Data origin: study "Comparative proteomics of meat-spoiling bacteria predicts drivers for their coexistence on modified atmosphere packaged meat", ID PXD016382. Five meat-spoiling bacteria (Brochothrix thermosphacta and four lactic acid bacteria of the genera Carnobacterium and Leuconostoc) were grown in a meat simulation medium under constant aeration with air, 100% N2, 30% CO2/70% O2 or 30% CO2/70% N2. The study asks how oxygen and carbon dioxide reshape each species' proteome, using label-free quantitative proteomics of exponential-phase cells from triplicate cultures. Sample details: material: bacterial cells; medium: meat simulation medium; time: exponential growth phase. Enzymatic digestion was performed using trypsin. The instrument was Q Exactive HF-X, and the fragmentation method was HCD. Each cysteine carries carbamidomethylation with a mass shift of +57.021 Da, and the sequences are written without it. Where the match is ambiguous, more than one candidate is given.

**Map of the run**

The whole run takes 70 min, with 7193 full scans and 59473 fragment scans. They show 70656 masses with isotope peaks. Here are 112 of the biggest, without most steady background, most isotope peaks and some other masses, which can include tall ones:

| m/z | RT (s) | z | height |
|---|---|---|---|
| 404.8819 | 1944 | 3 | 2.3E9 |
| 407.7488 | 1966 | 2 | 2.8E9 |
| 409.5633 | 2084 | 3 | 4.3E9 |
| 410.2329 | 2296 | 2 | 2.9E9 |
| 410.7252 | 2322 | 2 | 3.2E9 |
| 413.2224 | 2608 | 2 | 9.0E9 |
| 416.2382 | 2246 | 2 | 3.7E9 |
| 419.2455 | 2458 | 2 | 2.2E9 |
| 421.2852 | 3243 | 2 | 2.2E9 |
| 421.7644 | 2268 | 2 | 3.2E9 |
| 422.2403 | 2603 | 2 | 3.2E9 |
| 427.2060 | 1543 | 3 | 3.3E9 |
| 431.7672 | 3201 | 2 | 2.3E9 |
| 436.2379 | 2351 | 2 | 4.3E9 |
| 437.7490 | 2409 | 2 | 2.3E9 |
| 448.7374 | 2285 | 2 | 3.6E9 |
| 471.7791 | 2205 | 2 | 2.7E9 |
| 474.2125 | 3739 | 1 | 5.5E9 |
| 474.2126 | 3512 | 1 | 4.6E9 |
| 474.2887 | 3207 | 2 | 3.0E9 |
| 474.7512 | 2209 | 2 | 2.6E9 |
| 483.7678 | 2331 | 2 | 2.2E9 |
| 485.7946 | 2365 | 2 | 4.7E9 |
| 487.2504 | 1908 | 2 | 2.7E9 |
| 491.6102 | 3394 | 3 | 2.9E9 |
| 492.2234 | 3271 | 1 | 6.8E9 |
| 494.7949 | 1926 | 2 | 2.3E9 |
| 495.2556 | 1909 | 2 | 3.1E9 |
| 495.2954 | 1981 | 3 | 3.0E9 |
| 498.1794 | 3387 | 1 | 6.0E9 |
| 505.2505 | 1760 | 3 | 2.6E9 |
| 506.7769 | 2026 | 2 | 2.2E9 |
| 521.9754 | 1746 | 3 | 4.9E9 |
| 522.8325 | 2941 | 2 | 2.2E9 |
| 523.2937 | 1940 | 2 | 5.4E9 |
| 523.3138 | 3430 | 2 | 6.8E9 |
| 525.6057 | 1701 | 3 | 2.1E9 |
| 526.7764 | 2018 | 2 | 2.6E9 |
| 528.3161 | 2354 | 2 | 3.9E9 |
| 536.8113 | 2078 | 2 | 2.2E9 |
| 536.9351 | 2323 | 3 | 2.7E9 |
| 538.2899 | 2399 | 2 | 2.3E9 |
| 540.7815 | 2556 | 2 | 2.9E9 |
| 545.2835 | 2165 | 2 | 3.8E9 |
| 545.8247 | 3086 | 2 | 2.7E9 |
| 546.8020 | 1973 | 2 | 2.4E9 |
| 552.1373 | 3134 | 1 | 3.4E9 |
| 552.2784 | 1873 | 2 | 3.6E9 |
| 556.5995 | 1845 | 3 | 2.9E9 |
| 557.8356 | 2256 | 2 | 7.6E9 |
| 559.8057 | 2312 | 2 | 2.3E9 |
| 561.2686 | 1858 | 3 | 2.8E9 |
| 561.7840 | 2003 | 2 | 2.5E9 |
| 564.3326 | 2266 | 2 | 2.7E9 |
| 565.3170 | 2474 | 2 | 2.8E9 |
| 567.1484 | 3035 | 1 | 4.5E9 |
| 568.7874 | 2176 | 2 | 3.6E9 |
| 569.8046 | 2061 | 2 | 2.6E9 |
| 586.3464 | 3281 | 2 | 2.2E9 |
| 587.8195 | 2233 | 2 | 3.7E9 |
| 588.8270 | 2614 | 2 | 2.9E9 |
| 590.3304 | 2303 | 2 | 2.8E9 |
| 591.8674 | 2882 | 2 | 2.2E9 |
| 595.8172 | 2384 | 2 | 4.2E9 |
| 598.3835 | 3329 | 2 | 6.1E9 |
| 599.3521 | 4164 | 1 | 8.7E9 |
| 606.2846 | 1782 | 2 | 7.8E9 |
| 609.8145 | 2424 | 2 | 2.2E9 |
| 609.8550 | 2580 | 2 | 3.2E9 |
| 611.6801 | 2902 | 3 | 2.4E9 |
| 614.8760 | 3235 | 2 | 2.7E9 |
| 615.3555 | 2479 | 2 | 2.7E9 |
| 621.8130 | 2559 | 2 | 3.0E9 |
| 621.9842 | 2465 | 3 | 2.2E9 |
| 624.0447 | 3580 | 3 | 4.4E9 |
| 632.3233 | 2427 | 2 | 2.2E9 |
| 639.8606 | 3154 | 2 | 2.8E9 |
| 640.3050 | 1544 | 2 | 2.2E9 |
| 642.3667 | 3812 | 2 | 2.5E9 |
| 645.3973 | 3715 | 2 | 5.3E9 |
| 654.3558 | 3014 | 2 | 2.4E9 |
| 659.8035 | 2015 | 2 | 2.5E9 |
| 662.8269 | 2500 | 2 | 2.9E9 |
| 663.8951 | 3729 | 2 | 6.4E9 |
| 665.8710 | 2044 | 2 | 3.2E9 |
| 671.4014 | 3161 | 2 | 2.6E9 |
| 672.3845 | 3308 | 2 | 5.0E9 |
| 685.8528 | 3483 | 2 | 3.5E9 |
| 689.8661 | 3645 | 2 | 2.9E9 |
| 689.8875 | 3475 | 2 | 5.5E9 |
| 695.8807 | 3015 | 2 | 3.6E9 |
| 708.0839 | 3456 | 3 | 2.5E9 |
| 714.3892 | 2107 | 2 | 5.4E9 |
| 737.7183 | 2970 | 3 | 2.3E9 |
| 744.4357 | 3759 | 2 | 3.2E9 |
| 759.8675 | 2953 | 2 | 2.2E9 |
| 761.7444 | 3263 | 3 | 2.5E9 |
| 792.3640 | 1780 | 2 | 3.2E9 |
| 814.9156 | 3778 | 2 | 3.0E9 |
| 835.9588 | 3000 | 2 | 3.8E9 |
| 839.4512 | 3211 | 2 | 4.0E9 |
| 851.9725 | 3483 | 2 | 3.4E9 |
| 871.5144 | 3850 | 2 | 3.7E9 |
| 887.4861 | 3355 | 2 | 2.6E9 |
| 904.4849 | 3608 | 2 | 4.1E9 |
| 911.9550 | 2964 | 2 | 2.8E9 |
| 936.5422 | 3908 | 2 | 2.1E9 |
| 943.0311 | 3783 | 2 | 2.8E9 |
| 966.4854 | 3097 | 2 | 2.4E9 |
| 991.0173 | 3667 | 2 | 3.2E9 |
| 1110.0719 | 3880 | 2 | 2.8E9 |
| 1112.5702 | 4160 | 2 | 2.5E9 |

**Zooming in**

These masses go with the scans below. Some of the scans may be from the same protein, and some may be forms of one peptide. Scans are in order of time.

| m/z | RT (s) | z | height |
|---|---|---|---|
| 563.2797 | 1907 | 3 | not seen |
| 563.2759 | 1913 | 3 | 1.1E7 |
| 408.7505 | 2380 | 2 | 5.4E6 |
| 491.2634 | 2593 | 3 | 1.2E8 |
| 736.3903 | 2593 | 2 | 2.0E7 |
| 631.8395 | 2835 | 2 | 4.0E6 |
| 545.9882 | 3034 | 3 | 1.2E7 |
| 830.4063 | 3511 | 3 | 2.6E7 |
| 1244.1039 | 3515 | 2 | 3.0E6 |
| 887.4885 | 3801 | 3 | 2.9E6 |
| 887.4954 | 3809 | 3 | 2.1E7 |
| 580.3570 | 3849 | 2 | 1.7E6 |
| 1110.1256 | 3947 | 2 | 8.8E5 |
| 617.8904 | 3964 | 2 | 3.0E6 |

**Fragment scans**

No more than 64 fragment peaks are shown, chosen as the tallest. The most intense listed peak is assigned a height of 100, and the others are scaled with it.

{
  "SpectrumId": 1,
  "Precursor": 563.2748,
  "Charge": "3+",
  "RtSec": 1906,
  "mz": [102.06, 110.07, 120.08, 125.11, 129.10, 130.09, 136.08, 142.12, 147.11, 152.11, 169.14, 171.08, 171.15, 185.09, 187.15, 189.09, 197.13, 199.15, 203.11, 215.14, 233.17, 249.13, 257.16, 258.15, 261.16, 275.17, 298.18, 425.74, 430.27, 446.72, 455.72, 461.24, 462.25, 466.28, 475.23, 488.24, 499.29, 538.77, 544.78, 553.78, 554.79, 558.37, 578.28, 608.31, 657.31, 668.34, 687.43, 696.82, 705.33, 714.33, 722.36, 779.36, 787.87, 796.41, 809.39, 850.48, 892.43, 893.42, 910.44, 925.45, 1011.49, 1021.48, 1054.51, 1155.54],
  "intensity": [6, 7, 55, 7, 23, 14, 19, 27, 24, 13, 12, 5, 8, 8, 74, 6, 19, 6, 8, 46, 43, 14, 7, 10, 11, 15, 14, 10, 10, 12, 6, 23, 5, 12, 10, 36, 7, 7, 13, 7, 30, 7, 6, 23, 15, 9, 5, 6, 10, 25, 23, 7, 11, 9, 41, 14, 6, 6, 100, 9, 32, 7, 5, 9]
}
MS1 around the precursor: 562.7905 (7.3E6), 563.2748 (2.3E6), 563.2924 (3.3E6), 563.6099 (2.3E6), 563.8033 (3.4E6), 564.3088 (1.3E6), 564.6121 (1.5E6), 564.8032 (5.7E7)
Fragment ions: y1 = 147.11 | y3 = 466.28 | y5 = 668.34 | y6 = 796.41 | y7 = 925.45 | y8 = 1054.51 | y9 = 1155.54 | y9²⁺ = 578.28 | y11²⁺ = 657.31 | y12²⁺ = 714.33 | y13²⁺ = 787.87 | b2 = 261.16 | b8 = 892.43 | y1-H2O = 129.10 | y1-NH3 = 130.09 | y12-H2O²⁺ = 705.33 | y13-NH3²⁺ = 779.36 | a2 = 233.17 | imm. E = 102.06 | imm. F = 120.08 | imm. Y = 136.08 | b8 13C = 893.42
Peptide: LFNGTTEEQSDYRK (0.99)
Source protein: Acetyltransferase (MX635_07120, A0AAW8R914)
Probable second peptide in the scan: LTTSNFGEQK [z=2] - b2 = 215.14 | y2 = 275.17 | y4 = 461.24 | y5 = 608.31 | y6 = 722.36 | y7 = 809.39 | y8 = 910.44 | y9 = 1011.49

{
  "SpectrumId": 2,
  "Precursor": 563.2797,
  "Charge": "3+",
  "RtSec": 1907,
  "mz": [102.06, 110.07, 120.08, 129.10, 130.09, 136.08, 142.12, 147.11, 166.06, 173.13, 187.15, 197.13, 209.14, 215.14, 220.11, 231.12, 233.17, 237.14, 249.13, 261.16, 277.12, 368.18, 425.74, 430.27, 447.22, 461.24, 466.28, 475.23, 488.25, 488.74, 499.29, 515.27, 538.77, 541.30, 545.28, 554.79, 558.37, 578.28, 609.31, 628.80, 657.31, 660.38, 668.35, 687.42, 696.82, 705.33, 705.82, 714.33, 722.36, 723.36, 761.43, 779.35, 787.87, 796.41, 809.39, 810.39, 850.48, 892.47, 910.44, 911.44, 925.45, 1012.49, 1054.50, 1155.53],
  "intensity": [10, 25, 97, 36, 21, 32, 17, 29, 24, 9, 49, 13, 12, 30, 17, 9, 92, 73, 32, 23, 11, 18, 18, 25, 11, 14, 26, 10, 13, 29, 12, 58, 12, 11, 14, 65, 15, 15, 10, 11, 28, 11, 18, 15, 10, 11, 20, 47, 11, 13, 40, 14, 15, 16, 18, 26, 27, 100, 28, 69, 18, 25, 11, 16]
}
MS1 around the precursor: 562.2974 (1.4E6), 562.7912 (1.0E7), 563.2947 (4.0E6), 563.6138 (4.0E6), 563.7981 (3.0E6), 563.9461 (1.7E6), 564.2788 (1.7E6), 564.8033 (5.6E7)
Same precursor as scan 1 and at about the same time. Shared peaks include that scan's y6, y7, y8, y9, y9²⁺, y11²⁺, y12²⁺ and y13²⁺.
Fragment ions: y1 = 147.11 | y3 = 466.28 | y5 = 668.35 | y6 = 796.41 | y7 = 925.45 | y8 = 1054.50 | y9 = 1155.53 | y9²⁺ = 578.28 | y10²⁺ = 628.80 | y11²⁺ = 657.31 | y12²⁺ = 714.33 | y13²⁺ = 787.87 | b2 = 261.16 | y1-H2O = 129.10 | y1-NH3 = 130.09 | y12-H2O²⁺ = 705.33 | y12-NH3²⁺ = 705.82 | y13-NH3²⁺ = 779.35 | b5-H2O = 515.27 | a2 = 233.17 | imm. E = 102.06 | imm. F = 120.08 | imm. Y = 136.08
Peptide: LFNGTTEEQSDYRK (0.99)
Source protein: Acetyltransferase (MX635_07120, A0AAW8R914)
Probable second peptide in the scan: LTTSNFGEQK [z=2] - b2 = 215.14 | y4 = 461.24 | y6 = 722.36 | y7 = 809.39 | y8 = 910.44

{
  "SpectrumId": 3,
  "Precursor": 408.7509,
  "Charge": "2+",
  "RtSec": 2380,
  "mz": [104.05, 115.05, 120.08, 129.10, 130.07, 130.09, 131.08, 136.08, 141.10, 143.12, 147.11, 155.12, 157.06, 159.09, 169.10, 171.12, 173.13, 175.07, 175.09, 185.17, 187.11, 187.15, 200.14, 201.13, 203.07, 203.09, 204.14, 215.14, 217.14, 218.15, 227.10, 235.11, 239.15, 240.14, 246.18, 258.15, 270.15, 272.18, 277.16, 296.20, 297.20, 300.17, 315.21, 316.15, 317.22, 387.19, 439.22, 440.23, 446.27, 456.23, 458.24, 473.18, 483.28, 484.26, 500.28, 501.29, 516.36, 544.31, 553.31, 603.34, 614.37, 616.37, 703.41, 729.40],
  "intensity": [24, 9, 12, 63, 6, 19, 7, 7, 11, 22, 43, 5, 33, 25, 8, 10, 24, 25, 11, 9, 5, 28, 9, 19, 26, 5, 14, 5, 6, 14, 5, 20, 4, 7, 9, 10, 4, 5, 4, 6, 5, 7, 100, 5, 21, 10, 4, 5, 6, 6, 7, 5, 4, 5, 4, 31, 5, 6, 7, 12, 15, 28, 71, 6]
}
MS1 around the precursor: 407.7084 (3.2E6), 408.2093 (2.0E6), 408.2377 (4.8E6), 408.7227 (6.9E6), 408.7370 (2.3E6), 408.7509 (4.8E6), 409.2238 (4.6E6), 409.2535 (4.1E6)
Fragment ions: y1 = 147.11 | y2 = 204.14 | y3 = 317.22 | y4 = 446.27 | y6 = 616.37 | y7 = 703.41 | b2 = 201.13 | b3 = 258.15 | b5 = 500.28 | y1-H2O = 129.10 | y1-NH3 = 130.09 | y2-NH3 = 187.11 | b3-H2O = 240.14 | a2 = 173.13 | internal-SGLE = 387.19
Peptide: ISGLELGK (0.99)
Source protein: Acetyltransferase (MX635_07120, A0AAW8R914)
Probable second peptide in the scan: SDLWPAK [z=2] - b2 = 203.07 | y2 = 218.15 | y3 = 315.21 | b3 = 316.15 | y4 = 501.29 | y5 = 614.37 | y6 = 729.40

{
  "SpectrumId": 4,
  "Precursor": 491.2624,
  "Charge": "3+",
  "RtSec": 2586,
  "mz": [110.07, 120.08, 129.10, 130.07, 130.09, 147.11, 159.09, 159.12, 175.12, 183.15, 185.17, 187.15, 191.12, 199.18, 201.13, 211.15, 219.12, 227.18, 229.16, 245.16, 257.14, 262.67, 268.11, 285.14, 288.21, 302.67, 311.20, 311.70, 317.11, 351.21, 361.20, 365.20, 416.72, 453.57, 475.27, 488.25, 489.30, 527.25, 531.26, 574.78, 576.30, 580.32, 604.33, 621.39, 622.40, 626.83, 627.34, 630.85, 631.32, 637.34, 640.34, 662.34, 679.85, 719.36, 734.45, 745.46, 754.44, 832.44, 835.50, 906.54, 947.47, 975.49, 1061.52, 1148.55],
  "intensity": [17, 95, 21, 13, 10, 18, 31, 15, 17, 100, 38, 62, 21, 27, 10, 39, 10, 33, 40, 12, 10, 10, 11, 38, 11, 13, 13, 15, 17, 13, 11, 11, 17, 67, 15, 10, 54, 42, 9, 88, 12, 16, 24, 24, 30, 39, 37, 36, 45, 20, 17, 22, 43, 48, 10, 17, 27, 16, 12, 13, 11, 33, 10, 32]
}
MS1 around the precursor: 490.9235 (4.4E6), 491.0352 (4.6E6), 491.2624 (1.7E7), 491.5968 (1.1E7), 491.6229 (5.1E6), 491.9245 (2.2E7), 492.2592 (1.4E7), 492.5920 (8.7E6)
Fragment ions: y1 = 147.11 | y3 = 489.30 | y3²⁺ = 245.16 | y4 = 604.33 | y4²⁺ = 302.67 | y5 = 719.36 | y6 = 832.44 | y6²⁺ = 416.72 | y7 = 947.47 | y8 = 1061.52 | y8²⁺ = 531.26 | y9 = 1148.55 | y9²⁺ = 574.78 | y10²⁺ = 631.32 | y11²⁺ = 679.85 | y11³⁺ = 453.57 | b2 = 211.15 | b6 = 640.34 | y1-H2O = 129.10 | y1-NH3 = 130.09 | a2 = 183.15 | internal-SND = 317.11 | internal-PISND = 527.25 | imm. W = 159.09
Peptide: IPISNDLDDWRK (0.99)
Source protein: Ribonucleoside-diphosphate reductase subunit beta (nrdF, A0A2R7ZUB4)

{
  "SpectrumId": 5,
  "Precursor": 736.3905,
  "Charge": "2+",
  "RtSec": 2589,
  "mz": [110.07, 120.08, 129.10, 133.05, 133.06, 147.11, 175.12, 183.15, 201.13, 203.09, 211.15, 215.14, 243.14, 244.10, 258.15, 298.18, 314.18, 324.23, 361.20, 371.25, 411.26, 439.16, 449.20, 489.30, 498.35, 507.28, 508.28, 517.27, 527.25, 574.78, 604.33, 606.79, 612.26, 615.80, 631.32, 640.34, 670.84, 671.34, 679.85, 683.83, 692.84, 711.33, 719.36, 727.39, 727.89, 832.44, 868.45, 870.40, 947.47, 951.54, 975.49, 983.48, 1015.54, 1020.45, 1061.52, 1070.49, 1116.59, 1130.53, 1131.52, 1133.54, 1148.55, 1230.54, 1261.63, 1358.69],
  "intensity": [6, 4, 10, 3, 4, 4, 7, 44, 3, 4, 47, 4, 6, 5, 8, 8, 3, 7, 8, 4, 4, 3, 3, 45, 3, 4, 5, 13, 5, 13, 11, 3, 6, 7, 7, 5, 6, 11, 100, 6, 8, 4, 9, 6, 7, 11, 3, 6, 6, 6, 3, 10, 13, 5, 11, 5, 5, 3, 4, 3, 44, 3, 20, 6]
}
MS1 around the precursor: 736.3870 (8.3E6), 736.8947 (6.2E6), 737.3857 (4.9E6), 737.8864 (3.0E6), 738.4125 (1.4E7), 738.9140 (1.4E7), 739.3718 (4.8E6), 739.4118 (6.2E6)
Same neutral mass as scan 4, in a different charge state and at about the same time. Recurring here: that scan's y5, y6, y7, y8, y9, y9²⁺, y10²⁺ and y11²⁺.
Fragment ions: y1 = 147.11 | y3 = 489.30 | y4 = 604.33 | y5 = 719.36 | y6 = 832.44 | y7 = 947.47 | y8 = 1061.52 | y9 = 1148.55 | y9²⁺ = 574.78 | y10 = 1261.63 | y10²⁺ = 631.32 | y11 = 1358.69 | y11²⁺ = 679.85 | b2 = 211.15 | b3 = 324.23 | b4 = 411.26 | b6 = 640.34 | b8 = 868.45 | b9 = 983.48 | y1-H2O = 129.10 | y9-H2O = 1130.53 | y9-NH3 = 1131.52 | y11-H2O²⁺ = 670.84 | y11-NH3²⁺ = 671.34 | a2 = 183.15 | parent-H2O²⁺ = 727.39 | internal-IS = 201.13 | internal-PIS = 298.18 | internal-PISND = 527.25 | parent-H2O²⁺ 13C = 727.89
Peptide: IPISNDLDDWRK (0.99)
Source protein: Ribonucleoside-diphosphate reductase subunit beta (nrdF, A0A2R7ZUB4)

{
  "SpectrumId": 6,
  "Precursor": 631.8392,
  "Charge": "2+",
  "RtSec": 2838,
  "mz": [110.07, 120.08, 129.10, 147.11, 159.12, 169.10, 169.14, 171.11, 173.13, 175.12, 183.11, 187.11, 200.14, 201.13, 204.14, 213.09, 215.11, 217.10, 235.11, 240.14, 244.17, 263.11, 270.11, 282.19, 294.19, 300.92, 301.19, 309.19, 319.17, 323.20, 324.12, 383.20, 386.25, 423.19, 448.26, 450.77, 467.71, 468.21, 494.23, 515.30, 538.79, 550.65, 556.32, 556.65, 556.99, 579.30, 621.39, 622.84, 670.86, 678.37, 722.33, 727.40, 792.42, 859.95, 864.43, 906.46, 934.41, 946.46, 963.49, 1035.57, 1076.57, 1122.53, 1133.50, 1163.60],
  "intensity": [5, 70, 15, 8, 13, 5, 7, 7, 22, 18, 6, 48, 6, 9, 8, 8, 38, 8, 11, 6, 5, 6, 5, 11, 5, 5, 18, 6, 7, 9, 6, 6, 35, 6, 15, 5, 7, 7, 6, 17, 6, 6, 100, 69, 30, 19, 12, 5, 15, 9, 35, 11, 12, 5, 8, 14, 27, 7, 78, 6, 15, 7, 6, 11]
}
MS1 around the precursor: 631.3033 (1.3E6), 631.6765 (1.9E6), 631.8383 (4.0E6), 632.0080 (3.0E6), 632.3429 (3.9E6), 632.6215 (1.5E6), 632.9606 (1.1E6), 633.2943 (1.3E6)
Fragment ions: y1 = 147.11 | y2 = 244.17 | y3 = 301.19 | y4 = 448.26 | y5 = 579.30 | y6 = 678.37 | y7 = 792.42 | y8 = 906.46 | y9 = 963.49 | y10 = 1076.57 | y10²⁺ = 538.79 | y11 = 1163.60 | b2 = 187.11 | y1-H2O = 129.10 | y9-NH3 = 946.46 | b2-H2O = 169.10 | b3-H2O = 282.19 | a2 = 159.12 | parent-H2O²⁺ = 622.84 | imm. F = 120.08
Peptide: VSIGNNVMFGPK (0.99)
Source protein: Acetyltransferase (MX635_07120, A0AAW8R914)

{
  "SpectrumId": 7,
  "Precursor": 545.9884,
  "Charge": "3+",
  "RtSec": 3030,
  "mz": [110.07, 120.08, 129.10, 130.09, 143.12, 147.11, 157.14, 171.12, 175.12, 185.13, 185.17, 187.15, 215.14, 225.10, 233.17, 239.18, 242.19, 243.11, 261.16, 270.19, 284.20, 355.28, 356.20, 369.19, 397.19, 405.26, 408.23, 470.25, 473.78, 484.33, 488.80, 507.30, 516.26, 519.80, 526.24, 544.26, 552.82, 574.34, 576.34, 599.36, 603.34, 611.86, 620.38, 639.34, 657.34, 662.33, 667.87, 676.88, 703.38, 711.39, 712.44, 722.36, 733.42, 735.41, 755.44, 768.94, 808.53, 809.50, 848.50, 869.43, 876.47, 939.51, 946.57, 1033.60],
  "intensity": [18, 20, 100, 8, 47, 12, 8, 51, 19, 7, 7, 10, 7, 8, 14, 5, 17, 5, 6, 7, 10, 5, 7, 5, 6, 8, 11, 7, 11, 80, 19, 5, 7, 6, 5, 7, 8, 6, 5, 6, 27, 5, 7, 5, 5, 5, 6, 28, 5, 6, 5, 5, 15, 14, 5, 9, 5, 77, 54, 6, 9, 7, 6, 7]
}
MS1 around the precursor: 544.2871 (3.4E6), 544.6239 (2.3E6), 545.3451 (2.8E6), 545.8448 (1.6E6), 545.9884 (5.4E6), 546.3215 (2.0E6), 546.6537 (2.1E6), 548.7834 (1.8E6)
Fragment ions: y1 = 175.12 | y4 = 484.33 | y5 = 599.36 | y6 = 712.44 | y7 = 809.50 | y7²⁺ = 405.26 | y8 = 946.57 | y8²⁺ = 473.78 | y9 = 1033.60 | y10²⁺ = 552.82 | y11²⁺ = 603.34 | y12²⁺ = 676.88 | y13²⁺ = 733.42 | y14²⁺ = 768.94 | b2 = 171.12 | b3 = 284.20 | y12-H2O²⁺ = 667.87 | a2 = 143.12 | internal-AL-CO = 157.14 | internal-AL = 185.13 | internal-SH = 225.10 | internal-LF-CO = 233.17 | internal-LF = 261.16 | internal-TASH = 397.19 | imm. H = 110.07 | imm. F = 120.08
Peptide: VALFTASHPIDPIVR (0.99)
Source protein: Acetyltransferase (MX635_07120, A0AAW8R914)
Probable second peptide in the scan: LKLDLVGGFK [z=2] - y1 = 147.11 | b2 = 242.19 | b3 = 355.28 | y4 = 408.23 | y5 = 507.30 | y6 = 620.38 | y7 = 735.41 | y8 = 848.50

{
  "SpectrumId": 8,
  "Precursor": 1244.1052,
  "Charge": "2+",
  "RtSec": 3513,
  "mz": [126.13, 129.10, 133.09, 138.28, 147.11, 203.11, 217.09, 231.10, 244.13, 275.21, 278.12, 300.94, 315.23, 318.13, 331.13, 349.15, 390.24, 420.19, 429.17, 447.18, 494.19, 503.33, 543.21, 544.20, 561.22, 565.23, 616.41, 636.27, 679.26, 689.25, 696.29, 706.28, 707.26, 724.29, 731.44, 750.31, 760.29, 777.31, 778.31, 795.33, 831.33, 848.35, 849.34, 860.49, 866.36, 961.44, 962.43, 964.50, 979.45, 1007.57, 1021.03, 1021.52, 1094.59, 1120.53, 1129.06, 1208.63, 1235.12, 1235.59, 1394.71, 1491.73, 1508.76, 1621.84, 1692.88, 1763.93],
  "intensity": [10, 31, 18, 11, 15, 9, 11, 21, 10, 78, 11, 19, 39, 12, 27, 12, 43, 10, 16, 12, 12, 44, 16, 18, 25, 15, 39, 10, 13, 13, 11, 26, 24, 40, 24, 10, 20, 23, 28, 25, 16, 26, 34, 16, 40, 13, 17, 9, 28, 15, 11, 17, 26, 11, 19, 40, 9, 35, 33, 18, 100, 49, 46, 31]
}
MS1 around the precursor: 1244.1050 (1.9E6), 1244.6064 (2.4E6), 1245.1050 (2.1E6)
Fragment ions: y1 = 147.11 | y2 = 275.21 | y3 = 390.24 | y4 = 503.33 | y5 = 616.41 | y6 = 731.44 | y7 = 860.49 | y9 = 1094.59 | y10 = 1208.63 | y11 = 1394.71 | y12 = 1508.76 | y13 = 1621.84 | y14 = 1692.88 | y15 = 1763.93 | y19²⁺ = 1129.06 | b2 = 231.10 | b3 = 318.13 | b4 = 447.18 | b5 = 561.22 | b6 = 724.29 | b7 = 795.33 | b8 = 866.36 | b9 = 979.45 | y1-H2O = 129.10 | y12-NH3 = 1491.73 | b4-H2O = 429.17 | b5-H2O = 543.21 | b5-NH3 = 544.20 | b6-H2O = 706.28 | b6-NH3 = 707.26 | b7-H2O = 777.31 | b8-H2O = 848.35 | b8-NH3 = 849.34 | b9-H2O = 961.44 | b9-NH3 = 962.43 | a2 = 203.11 | a6 = 696.29 | parent-NH3²⁺ = 1235.59 | internal-ES = 217.09 | internal-DK = 244.13 | internal-NY = 278.12 | internal-SEN = 331.13 | internal-NYA = 349.15 | internal-NYAA = 420.19 | internal-SENY = 494.19
Peptide: TESENYAAINWNSFEDIIDKK (0.99)
Source protein: Ribonucleoside-diphosphate reductase subunit beta (nrdF, A0A2R7ZUB4)

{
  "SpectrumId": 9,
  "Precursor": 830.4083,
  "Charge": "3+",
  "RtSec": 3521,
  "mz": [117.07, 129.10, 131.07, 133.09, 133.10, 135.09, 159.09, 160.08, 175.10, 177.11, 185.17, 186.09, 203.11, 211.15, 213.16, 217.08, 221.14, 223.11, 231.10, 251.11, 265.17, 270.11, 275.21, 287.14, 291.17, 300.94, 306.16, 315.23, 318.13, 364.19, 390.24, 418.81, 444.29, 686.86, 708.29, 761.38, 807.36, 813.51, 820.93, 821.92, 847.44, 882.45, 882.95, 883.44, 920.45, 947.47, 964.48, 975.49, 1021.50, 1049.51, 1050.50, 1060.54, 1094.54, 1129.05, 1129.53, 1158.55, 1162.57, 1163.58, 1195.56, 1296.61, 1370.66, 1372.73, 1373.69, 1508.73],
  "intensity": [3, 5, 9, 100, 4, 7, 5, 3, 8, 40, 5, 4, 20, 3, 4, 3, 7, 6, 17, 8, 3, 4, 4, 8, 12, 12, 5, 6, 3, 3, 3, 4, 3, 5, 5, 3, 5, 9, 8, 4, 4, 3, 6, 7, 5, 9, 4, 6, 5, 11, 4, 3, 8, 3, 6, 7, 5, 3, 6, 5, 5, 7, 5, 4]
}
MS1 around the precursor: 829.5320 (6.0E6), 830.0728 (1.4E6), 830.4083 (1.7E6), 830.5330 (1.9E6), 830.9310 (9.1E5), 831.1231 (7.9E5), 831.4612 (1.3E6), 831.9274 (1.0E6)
Fragment ions: y2 = 275.21 | y3 = 390.24 | y14²⁺ = 847.44 | y15²⁺ = 882.95 | y16²⁺ = 964.48 | y17²⁺ = 1021.50 | y19²⁺ = 1129.53 | b2 = 231.10 | b3 = 318.13 | y1-H2O = 129.10 | a2 = 203.11 | imm. W = 159.09
Peptide: TESENYAAIN(deam)WNSFEDIIDKK as its M+1 isotope (0.25); alternatively TESENYAAINWNSFEDIIDKK as its M+2 isotope (0.20); alternatively TESENYAAINWN(deam)SFEDIIDKK as its M+1 isotope (0.20)
The extra dalton could be deamidation or an isotope peak.
Source protein: Ribonucleoside-diphosphate reductase subunit beta (nrdF, A0A2R7ZUB4), if the peptide is right

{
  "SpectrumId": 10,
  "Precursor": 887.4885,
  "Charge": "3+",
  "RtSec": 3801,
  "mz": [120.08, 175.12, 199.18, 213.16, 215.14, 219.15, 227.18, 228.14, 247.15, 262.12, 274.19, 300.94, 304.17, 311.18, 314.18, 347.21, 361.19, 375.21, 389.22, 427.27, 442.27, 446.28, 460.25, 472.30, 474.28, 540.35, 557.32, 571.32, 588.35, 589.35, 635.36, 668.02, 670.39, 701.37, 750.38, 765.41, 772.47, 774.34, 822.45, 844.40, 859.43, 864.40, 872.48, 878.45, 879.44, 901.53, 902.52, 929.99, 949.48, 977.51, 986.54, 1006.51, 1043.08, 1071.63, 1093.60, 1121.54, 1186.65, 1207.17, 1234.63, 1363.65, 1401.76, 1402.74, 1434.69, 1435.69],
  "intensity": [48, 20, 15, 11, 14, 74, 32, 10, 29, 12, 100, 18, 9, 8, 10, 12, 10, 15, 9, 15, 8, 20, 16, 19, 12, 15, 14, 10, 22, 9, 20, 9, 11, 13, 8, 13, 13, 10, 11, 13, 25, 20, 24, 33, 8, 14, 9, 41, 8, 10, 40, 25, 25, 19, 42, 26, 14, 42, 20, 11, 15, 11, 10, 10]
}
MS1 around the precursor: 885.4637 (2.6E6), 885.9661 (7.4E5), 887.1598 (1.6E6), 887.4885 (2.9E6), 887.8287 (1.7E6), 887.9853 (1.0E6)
Fragment ions: y1 = 175.12 | y2 = 274.19 | y3 = 389.22 | y4 = 460.25 | y5 = 588.35 | y7 = 772.47 | y8 = 901.53 | y10 = 1071.63 | y11 = 1186.65 | y13 = 1401.76 | y14²⁺ = 765.41 | y16²⁺ = 872.48 | y17²⁺ = 929.99 | y18²⁺ = 986.54 | y19²⁺ = 1043.08 | y20²⁺ = 1093.60 | y23²⁺ = 1207.17 | b2 = 247.15 | b3 = 304.17 | b4 = 361.19 | b5 = 474.28 | y5-NH3 = 571.32 | a2 = 219.15 | a5 = 446.28 | internal-LL-CO = 199.18 | internal-LT = 215.14 | internal-LL = 227.18 | internal-GGL = 228.14 | internal-FGG = 262.12 | internal-IEA = 314.18 | internal-FGGL = 375.21 | internal-EALK = 442.27 | imm. F = 120.08
Peptide: VFGGLTLLDTLQSQDGIEALKADVR as its M+1 isotope (0.90)
Source protein: Ribonucleoside-diphosphate reductase subunit beta (nrdF, A0A2R7ZUB4)

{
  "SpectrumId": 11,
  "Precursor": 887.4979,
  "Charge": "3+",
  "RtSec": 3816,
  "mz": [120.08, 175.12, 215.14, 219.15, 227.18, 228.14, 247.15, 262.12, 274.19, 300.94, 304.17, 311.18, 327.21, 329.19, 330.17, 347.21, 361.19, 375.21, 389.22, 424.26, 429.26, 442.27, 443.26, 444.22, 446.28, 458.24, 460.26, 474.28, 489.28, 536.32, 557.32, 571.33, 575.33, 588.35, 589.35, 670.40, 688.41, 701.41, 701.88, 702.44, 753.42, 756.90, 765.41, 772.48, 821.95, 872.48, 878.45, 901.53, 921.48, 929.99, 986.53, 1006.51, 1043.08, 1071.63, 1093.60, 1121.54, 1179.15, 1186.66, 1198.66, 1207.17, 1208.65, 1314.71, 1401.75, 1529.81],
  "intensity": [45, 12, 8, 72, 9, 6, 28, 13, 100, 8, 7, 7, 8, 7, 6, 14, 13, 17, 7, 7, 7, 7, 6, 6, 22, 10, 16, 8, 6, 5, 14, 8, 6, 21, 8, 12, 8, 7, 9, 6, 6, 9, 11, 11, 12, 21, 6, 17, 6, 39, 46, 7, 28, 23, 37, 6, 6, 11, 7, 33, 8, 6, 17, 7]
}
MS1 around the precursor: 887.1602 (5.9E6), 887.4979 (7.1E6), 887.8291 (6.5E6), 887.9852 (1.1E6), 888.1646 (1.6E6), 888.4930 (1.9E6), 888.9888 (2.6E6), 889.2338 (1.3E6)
Fragment ions: y1 = 175.12 | y2 = 274.19 | y3 = 389.22 | y4 = 460.26 | y5 = 588.35 | y7 = 772.48 | y8 = 901.53 | y10 = 1071.63 | y10²⁺ = 536.32 | y11 = 1186.66 | y12 = 1314.71 | y13 = 1401.75 | y14 = 1529.81 | y14²⁺ = 765.41 | y15²⁺ = 821.95 | y16²⁺ = 872.48 | y17²⁺ = 929.99 | y18²⁺ = 986.53 | y19²⁺ = 1043.08 | y20²⁺ = 1093.60 | y23²⁺ = 1207.17 | b2 = 247.15 | b3 = 304.17 | b4 = 361.19 | b5 = 474.28 | b6 = 575.33 | b7 = 688.41 | y5-NH3 = 571.33 | y14-NH3²⁺ = 756.90 | y17-NH3²⁺ = 921.48 | y23-NH3²⁺ = 1198.66 | b6-H2O = 557.32 | b7-H2O = 670.40 | a2 = 219.15 | a5 = 446.28 | internal-LT = 215.14 | internal-LL = 227.18 | internal-GGL = 228.14 | internal-FGG = 262.12 | internal-LQS-H2O = 311.18 | internal-LQS = 329.19 | internal-LDT = 330.17 | internal-FGGL = 375.21 | internal-EALK = 442.27 | internal-TLLD = 443.26 | imm. F = 120.08
Peptide: VFGGLTLLDTLQSQDGIEALKADVR as its M+1 isotope (0.99)
Source protein: Ribonucleoside-diphosphate reductase subunit beta (nrdF, A0A2R7ZUB4)

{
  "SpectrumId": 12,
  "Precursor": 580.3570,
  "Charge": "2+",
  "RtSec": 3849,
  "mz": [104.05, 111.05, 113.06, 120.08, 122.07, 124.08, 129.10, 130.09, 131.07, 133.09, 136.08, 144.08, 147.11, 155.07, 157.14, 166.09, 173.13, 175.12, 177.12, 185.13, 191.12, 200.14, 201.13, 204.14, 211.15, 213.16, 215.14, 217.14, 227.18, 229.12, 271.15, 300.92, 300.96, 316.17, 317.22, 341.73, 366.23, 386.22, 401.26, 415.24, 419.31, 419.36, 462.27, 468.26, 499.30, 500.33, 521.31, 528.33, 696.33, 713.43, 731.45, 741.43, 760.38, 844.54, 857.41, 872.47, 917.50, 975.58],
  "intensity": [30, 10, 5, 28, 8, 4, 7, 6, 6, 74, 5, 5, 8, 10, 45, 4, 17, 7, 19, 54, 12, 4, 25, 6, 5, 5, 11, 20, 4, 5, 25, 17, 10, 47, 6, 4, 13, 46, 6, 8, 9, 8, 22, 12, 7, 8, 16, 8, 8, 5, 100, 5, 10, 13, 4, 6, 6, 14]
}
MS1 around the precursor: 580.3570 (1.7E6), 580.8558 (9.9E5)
Fragment ions: y1 = 147.11 | y2 = 204.14 | y3 = 317.22 | y5 = 521.31 | y7 = 731.45 | y7²⁺ = 366.23 | y8 = 844.54 | y9 = 975.58 | b2 = 185.13 | b3 = 316.17 | y1-H2O = 129.10 | y1-NH3 = 130.09 | a2 = 157.14 | internal-IP = 211.15 | internal-PIFG = 415.24 | internal-PIFGI = 528.33 | imm. M = 104.05 | imm. F = 120.08
Peptide: ALMIPIFGIGK (0.99)
Source protein: ABC transporter permease (CKN69_10935, A0A2R8A0P7)

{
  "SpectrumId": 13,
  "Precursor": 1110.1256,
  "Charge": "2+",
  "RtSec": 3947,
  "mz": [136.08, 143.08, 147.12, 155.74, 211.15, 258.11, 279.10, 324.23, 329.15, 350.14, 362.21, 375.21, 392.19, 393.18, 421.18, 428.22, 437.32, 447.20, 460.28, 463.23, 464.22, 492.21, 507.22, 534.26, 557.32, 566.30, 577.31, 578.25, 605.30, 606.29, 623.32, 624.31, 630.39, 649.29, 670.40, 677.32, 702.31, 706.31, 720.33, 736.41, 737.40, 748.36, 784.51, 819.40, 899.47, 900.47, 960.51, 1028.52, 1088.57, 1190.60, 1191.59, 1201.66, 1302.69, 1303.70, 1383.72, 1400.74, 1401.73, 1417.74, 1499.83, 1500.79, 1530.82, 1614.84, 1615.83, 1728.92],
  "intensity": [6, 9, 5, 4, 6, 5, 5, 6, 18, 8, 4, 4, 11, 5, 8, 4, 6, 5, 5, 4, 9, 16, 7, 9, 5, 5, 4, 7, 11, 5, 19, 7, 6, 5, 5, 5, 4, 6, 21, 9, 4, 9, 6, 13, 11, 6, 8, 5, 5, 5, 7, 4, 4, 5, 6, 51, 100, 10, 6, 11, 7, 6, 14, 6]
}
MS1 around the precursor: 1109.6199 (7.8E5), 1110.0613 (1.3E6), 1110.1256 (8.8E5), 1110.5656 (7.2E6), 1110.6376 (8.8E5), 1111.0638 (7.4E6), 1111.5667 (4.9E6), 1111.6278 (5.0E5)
Fragment ions: y1 = 147.12 | y4 = 460.28 | y6 = 630.39 | y9 = 960.51 | y10 = 1088.57 | y11 = 1201.66 | y13 = 1417.74 | y14 = 1530.82 | b7-H2O = 670.40
Peptide: VFGGLTLLDTLQSQDGIEALK as its M+1 isotope (0.90)
Source protein: Ribonucleoside-diphosphate reductase subunit beta (nrdF, A0A2R7ZUB4)

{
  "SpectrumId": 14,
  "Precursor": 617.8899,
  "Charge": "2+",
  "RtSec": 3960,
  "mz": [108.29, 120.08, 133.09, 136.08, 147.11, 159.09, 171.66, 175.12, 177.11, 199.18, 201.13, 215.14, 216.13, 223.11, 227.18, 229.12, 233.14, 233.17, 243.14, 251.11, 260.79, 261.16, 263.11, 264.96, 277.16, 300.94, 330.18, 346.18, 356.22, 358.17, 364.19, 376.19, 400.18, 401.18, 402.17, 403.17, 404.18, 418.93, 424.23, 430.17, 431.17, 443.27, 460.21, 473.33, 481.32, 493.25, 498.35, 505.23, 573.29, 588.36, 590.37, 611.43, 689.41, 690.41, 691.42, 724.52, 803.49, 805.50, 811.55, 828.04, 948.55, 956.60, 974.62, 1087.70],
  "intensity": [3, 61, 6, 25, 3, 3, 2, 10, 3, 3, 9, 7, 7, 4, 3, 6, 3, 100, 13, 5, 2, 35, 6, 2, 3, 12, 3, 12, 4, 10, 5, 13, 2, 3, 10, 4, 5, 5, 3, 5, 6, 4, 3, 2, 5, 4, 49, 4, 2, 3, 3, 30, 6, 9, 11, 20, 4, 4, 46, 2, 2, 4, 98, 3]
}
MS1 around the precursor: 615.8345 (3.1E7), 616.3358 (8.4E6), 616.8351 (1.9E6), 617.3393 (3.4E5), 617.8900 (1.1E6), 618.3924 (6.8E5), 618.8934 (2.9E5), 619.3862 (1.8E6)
Fragment ions: y1 = 175.12 | y4 = 498.35 | y5 = 611.43 | y6 = 724.52 | y7 = 811.55 | y8 = 974.62 | y9 = 1087.70 | b2 = 261.16 | b3 = 424.23 | y4-NH3 = 481.32 | b4-H2O = 493.25 | a2 = 233.17 | internal-LL-CO = 199.18 | internal-SL = 201.13 | internal-YS-CO = 223.11 | internal-LL = 227.18 | internal-YS = 251.11 | internal-IY = 277.16 | internal-IYS-H2O = 346.18 | internal-IYS = 364.19 | imm. F = 120.08 | imm. Y = 136.08
Peptide: FIYSLLPILR (0.99)
Source protein: ABC transporter permease (CKN69_10935, A0A2R8A0P7)

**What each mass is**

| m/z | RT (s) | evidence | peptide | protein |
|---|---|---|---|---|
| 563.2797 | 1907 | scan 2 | LFNGTTEEQSDYRK | Acetyltransferase (A0AAW8R914) |
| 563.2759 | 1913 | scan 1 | LFNGTTEEQSDYRK | Acetyltransferase (A0AAW8R914) |
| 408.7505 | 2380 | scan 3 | ISGLELGK | Acetyltransferase (A0AAW8R914) |
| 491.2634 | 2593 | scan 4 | IPISNDLDDWRK | nrdF |
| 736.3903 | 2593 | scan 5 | IPISNDLDDWRK | nrdF |
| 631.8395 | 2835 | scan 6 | VSIGNNVMFGPK | Acetyltransferase (A0AAW8R914) |
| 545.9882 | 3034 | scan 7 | VALFTASHPIDPIVR | Acetyltransferase (A0AAW8R914) |
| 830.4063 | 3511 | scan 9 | TESENYAAIN(deam)WNSFEDIIDKK as its M+1 isotope (only a guess) | nrdF, if the peptide is right |
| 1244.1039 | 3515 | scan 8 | TESENYAAINWNSFEDIIDKK | nrdF |
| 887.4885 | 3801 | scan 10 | VFGGLTLLDTLQSQDGIEALKADVR as its M+1 isotope | nrdF |
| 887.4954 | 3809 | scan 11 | VFGGLTLLDTLQSQDGIEALKADVR as its M+1 isotope | nrdF |
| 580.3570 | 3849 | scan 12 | ALMIPIFGIGK | ABC transporter permease (A0A2R8A0P7) |
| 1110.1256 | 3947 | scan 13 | VFGGLTLLDTLQSQDGIEALK as its M+1 isotope | nrdF |
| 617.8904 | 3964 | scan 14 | FIYSLLPILR | ABC transporter permease (A0A2R8A0P7) |

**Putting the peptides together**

- Scans 1, 2, 3, 6 and 7: 4 peptides of Acetyltransferase (MX635_07120, A0AAW8R914). These scans cover residues 34-47 and 95-129 of its 211 residues.
- Scans 4, 5, 8, 10, 11 and 13: 4 peptides of Ribonucleoside-diphosphate reductase subunit beta (nrdF, A0A2R7ZUB4). These scans cover residues 2-22, 37-48 and 60-84 of its 319 residues. Scan 9 may belong here too.
- Scans 12 and 14: 2 peptides of ABC transporter permease (CKN69_10935, A0A2R8A0P7). These scans cover residues 68-78 and 86-95 of its 211 residues.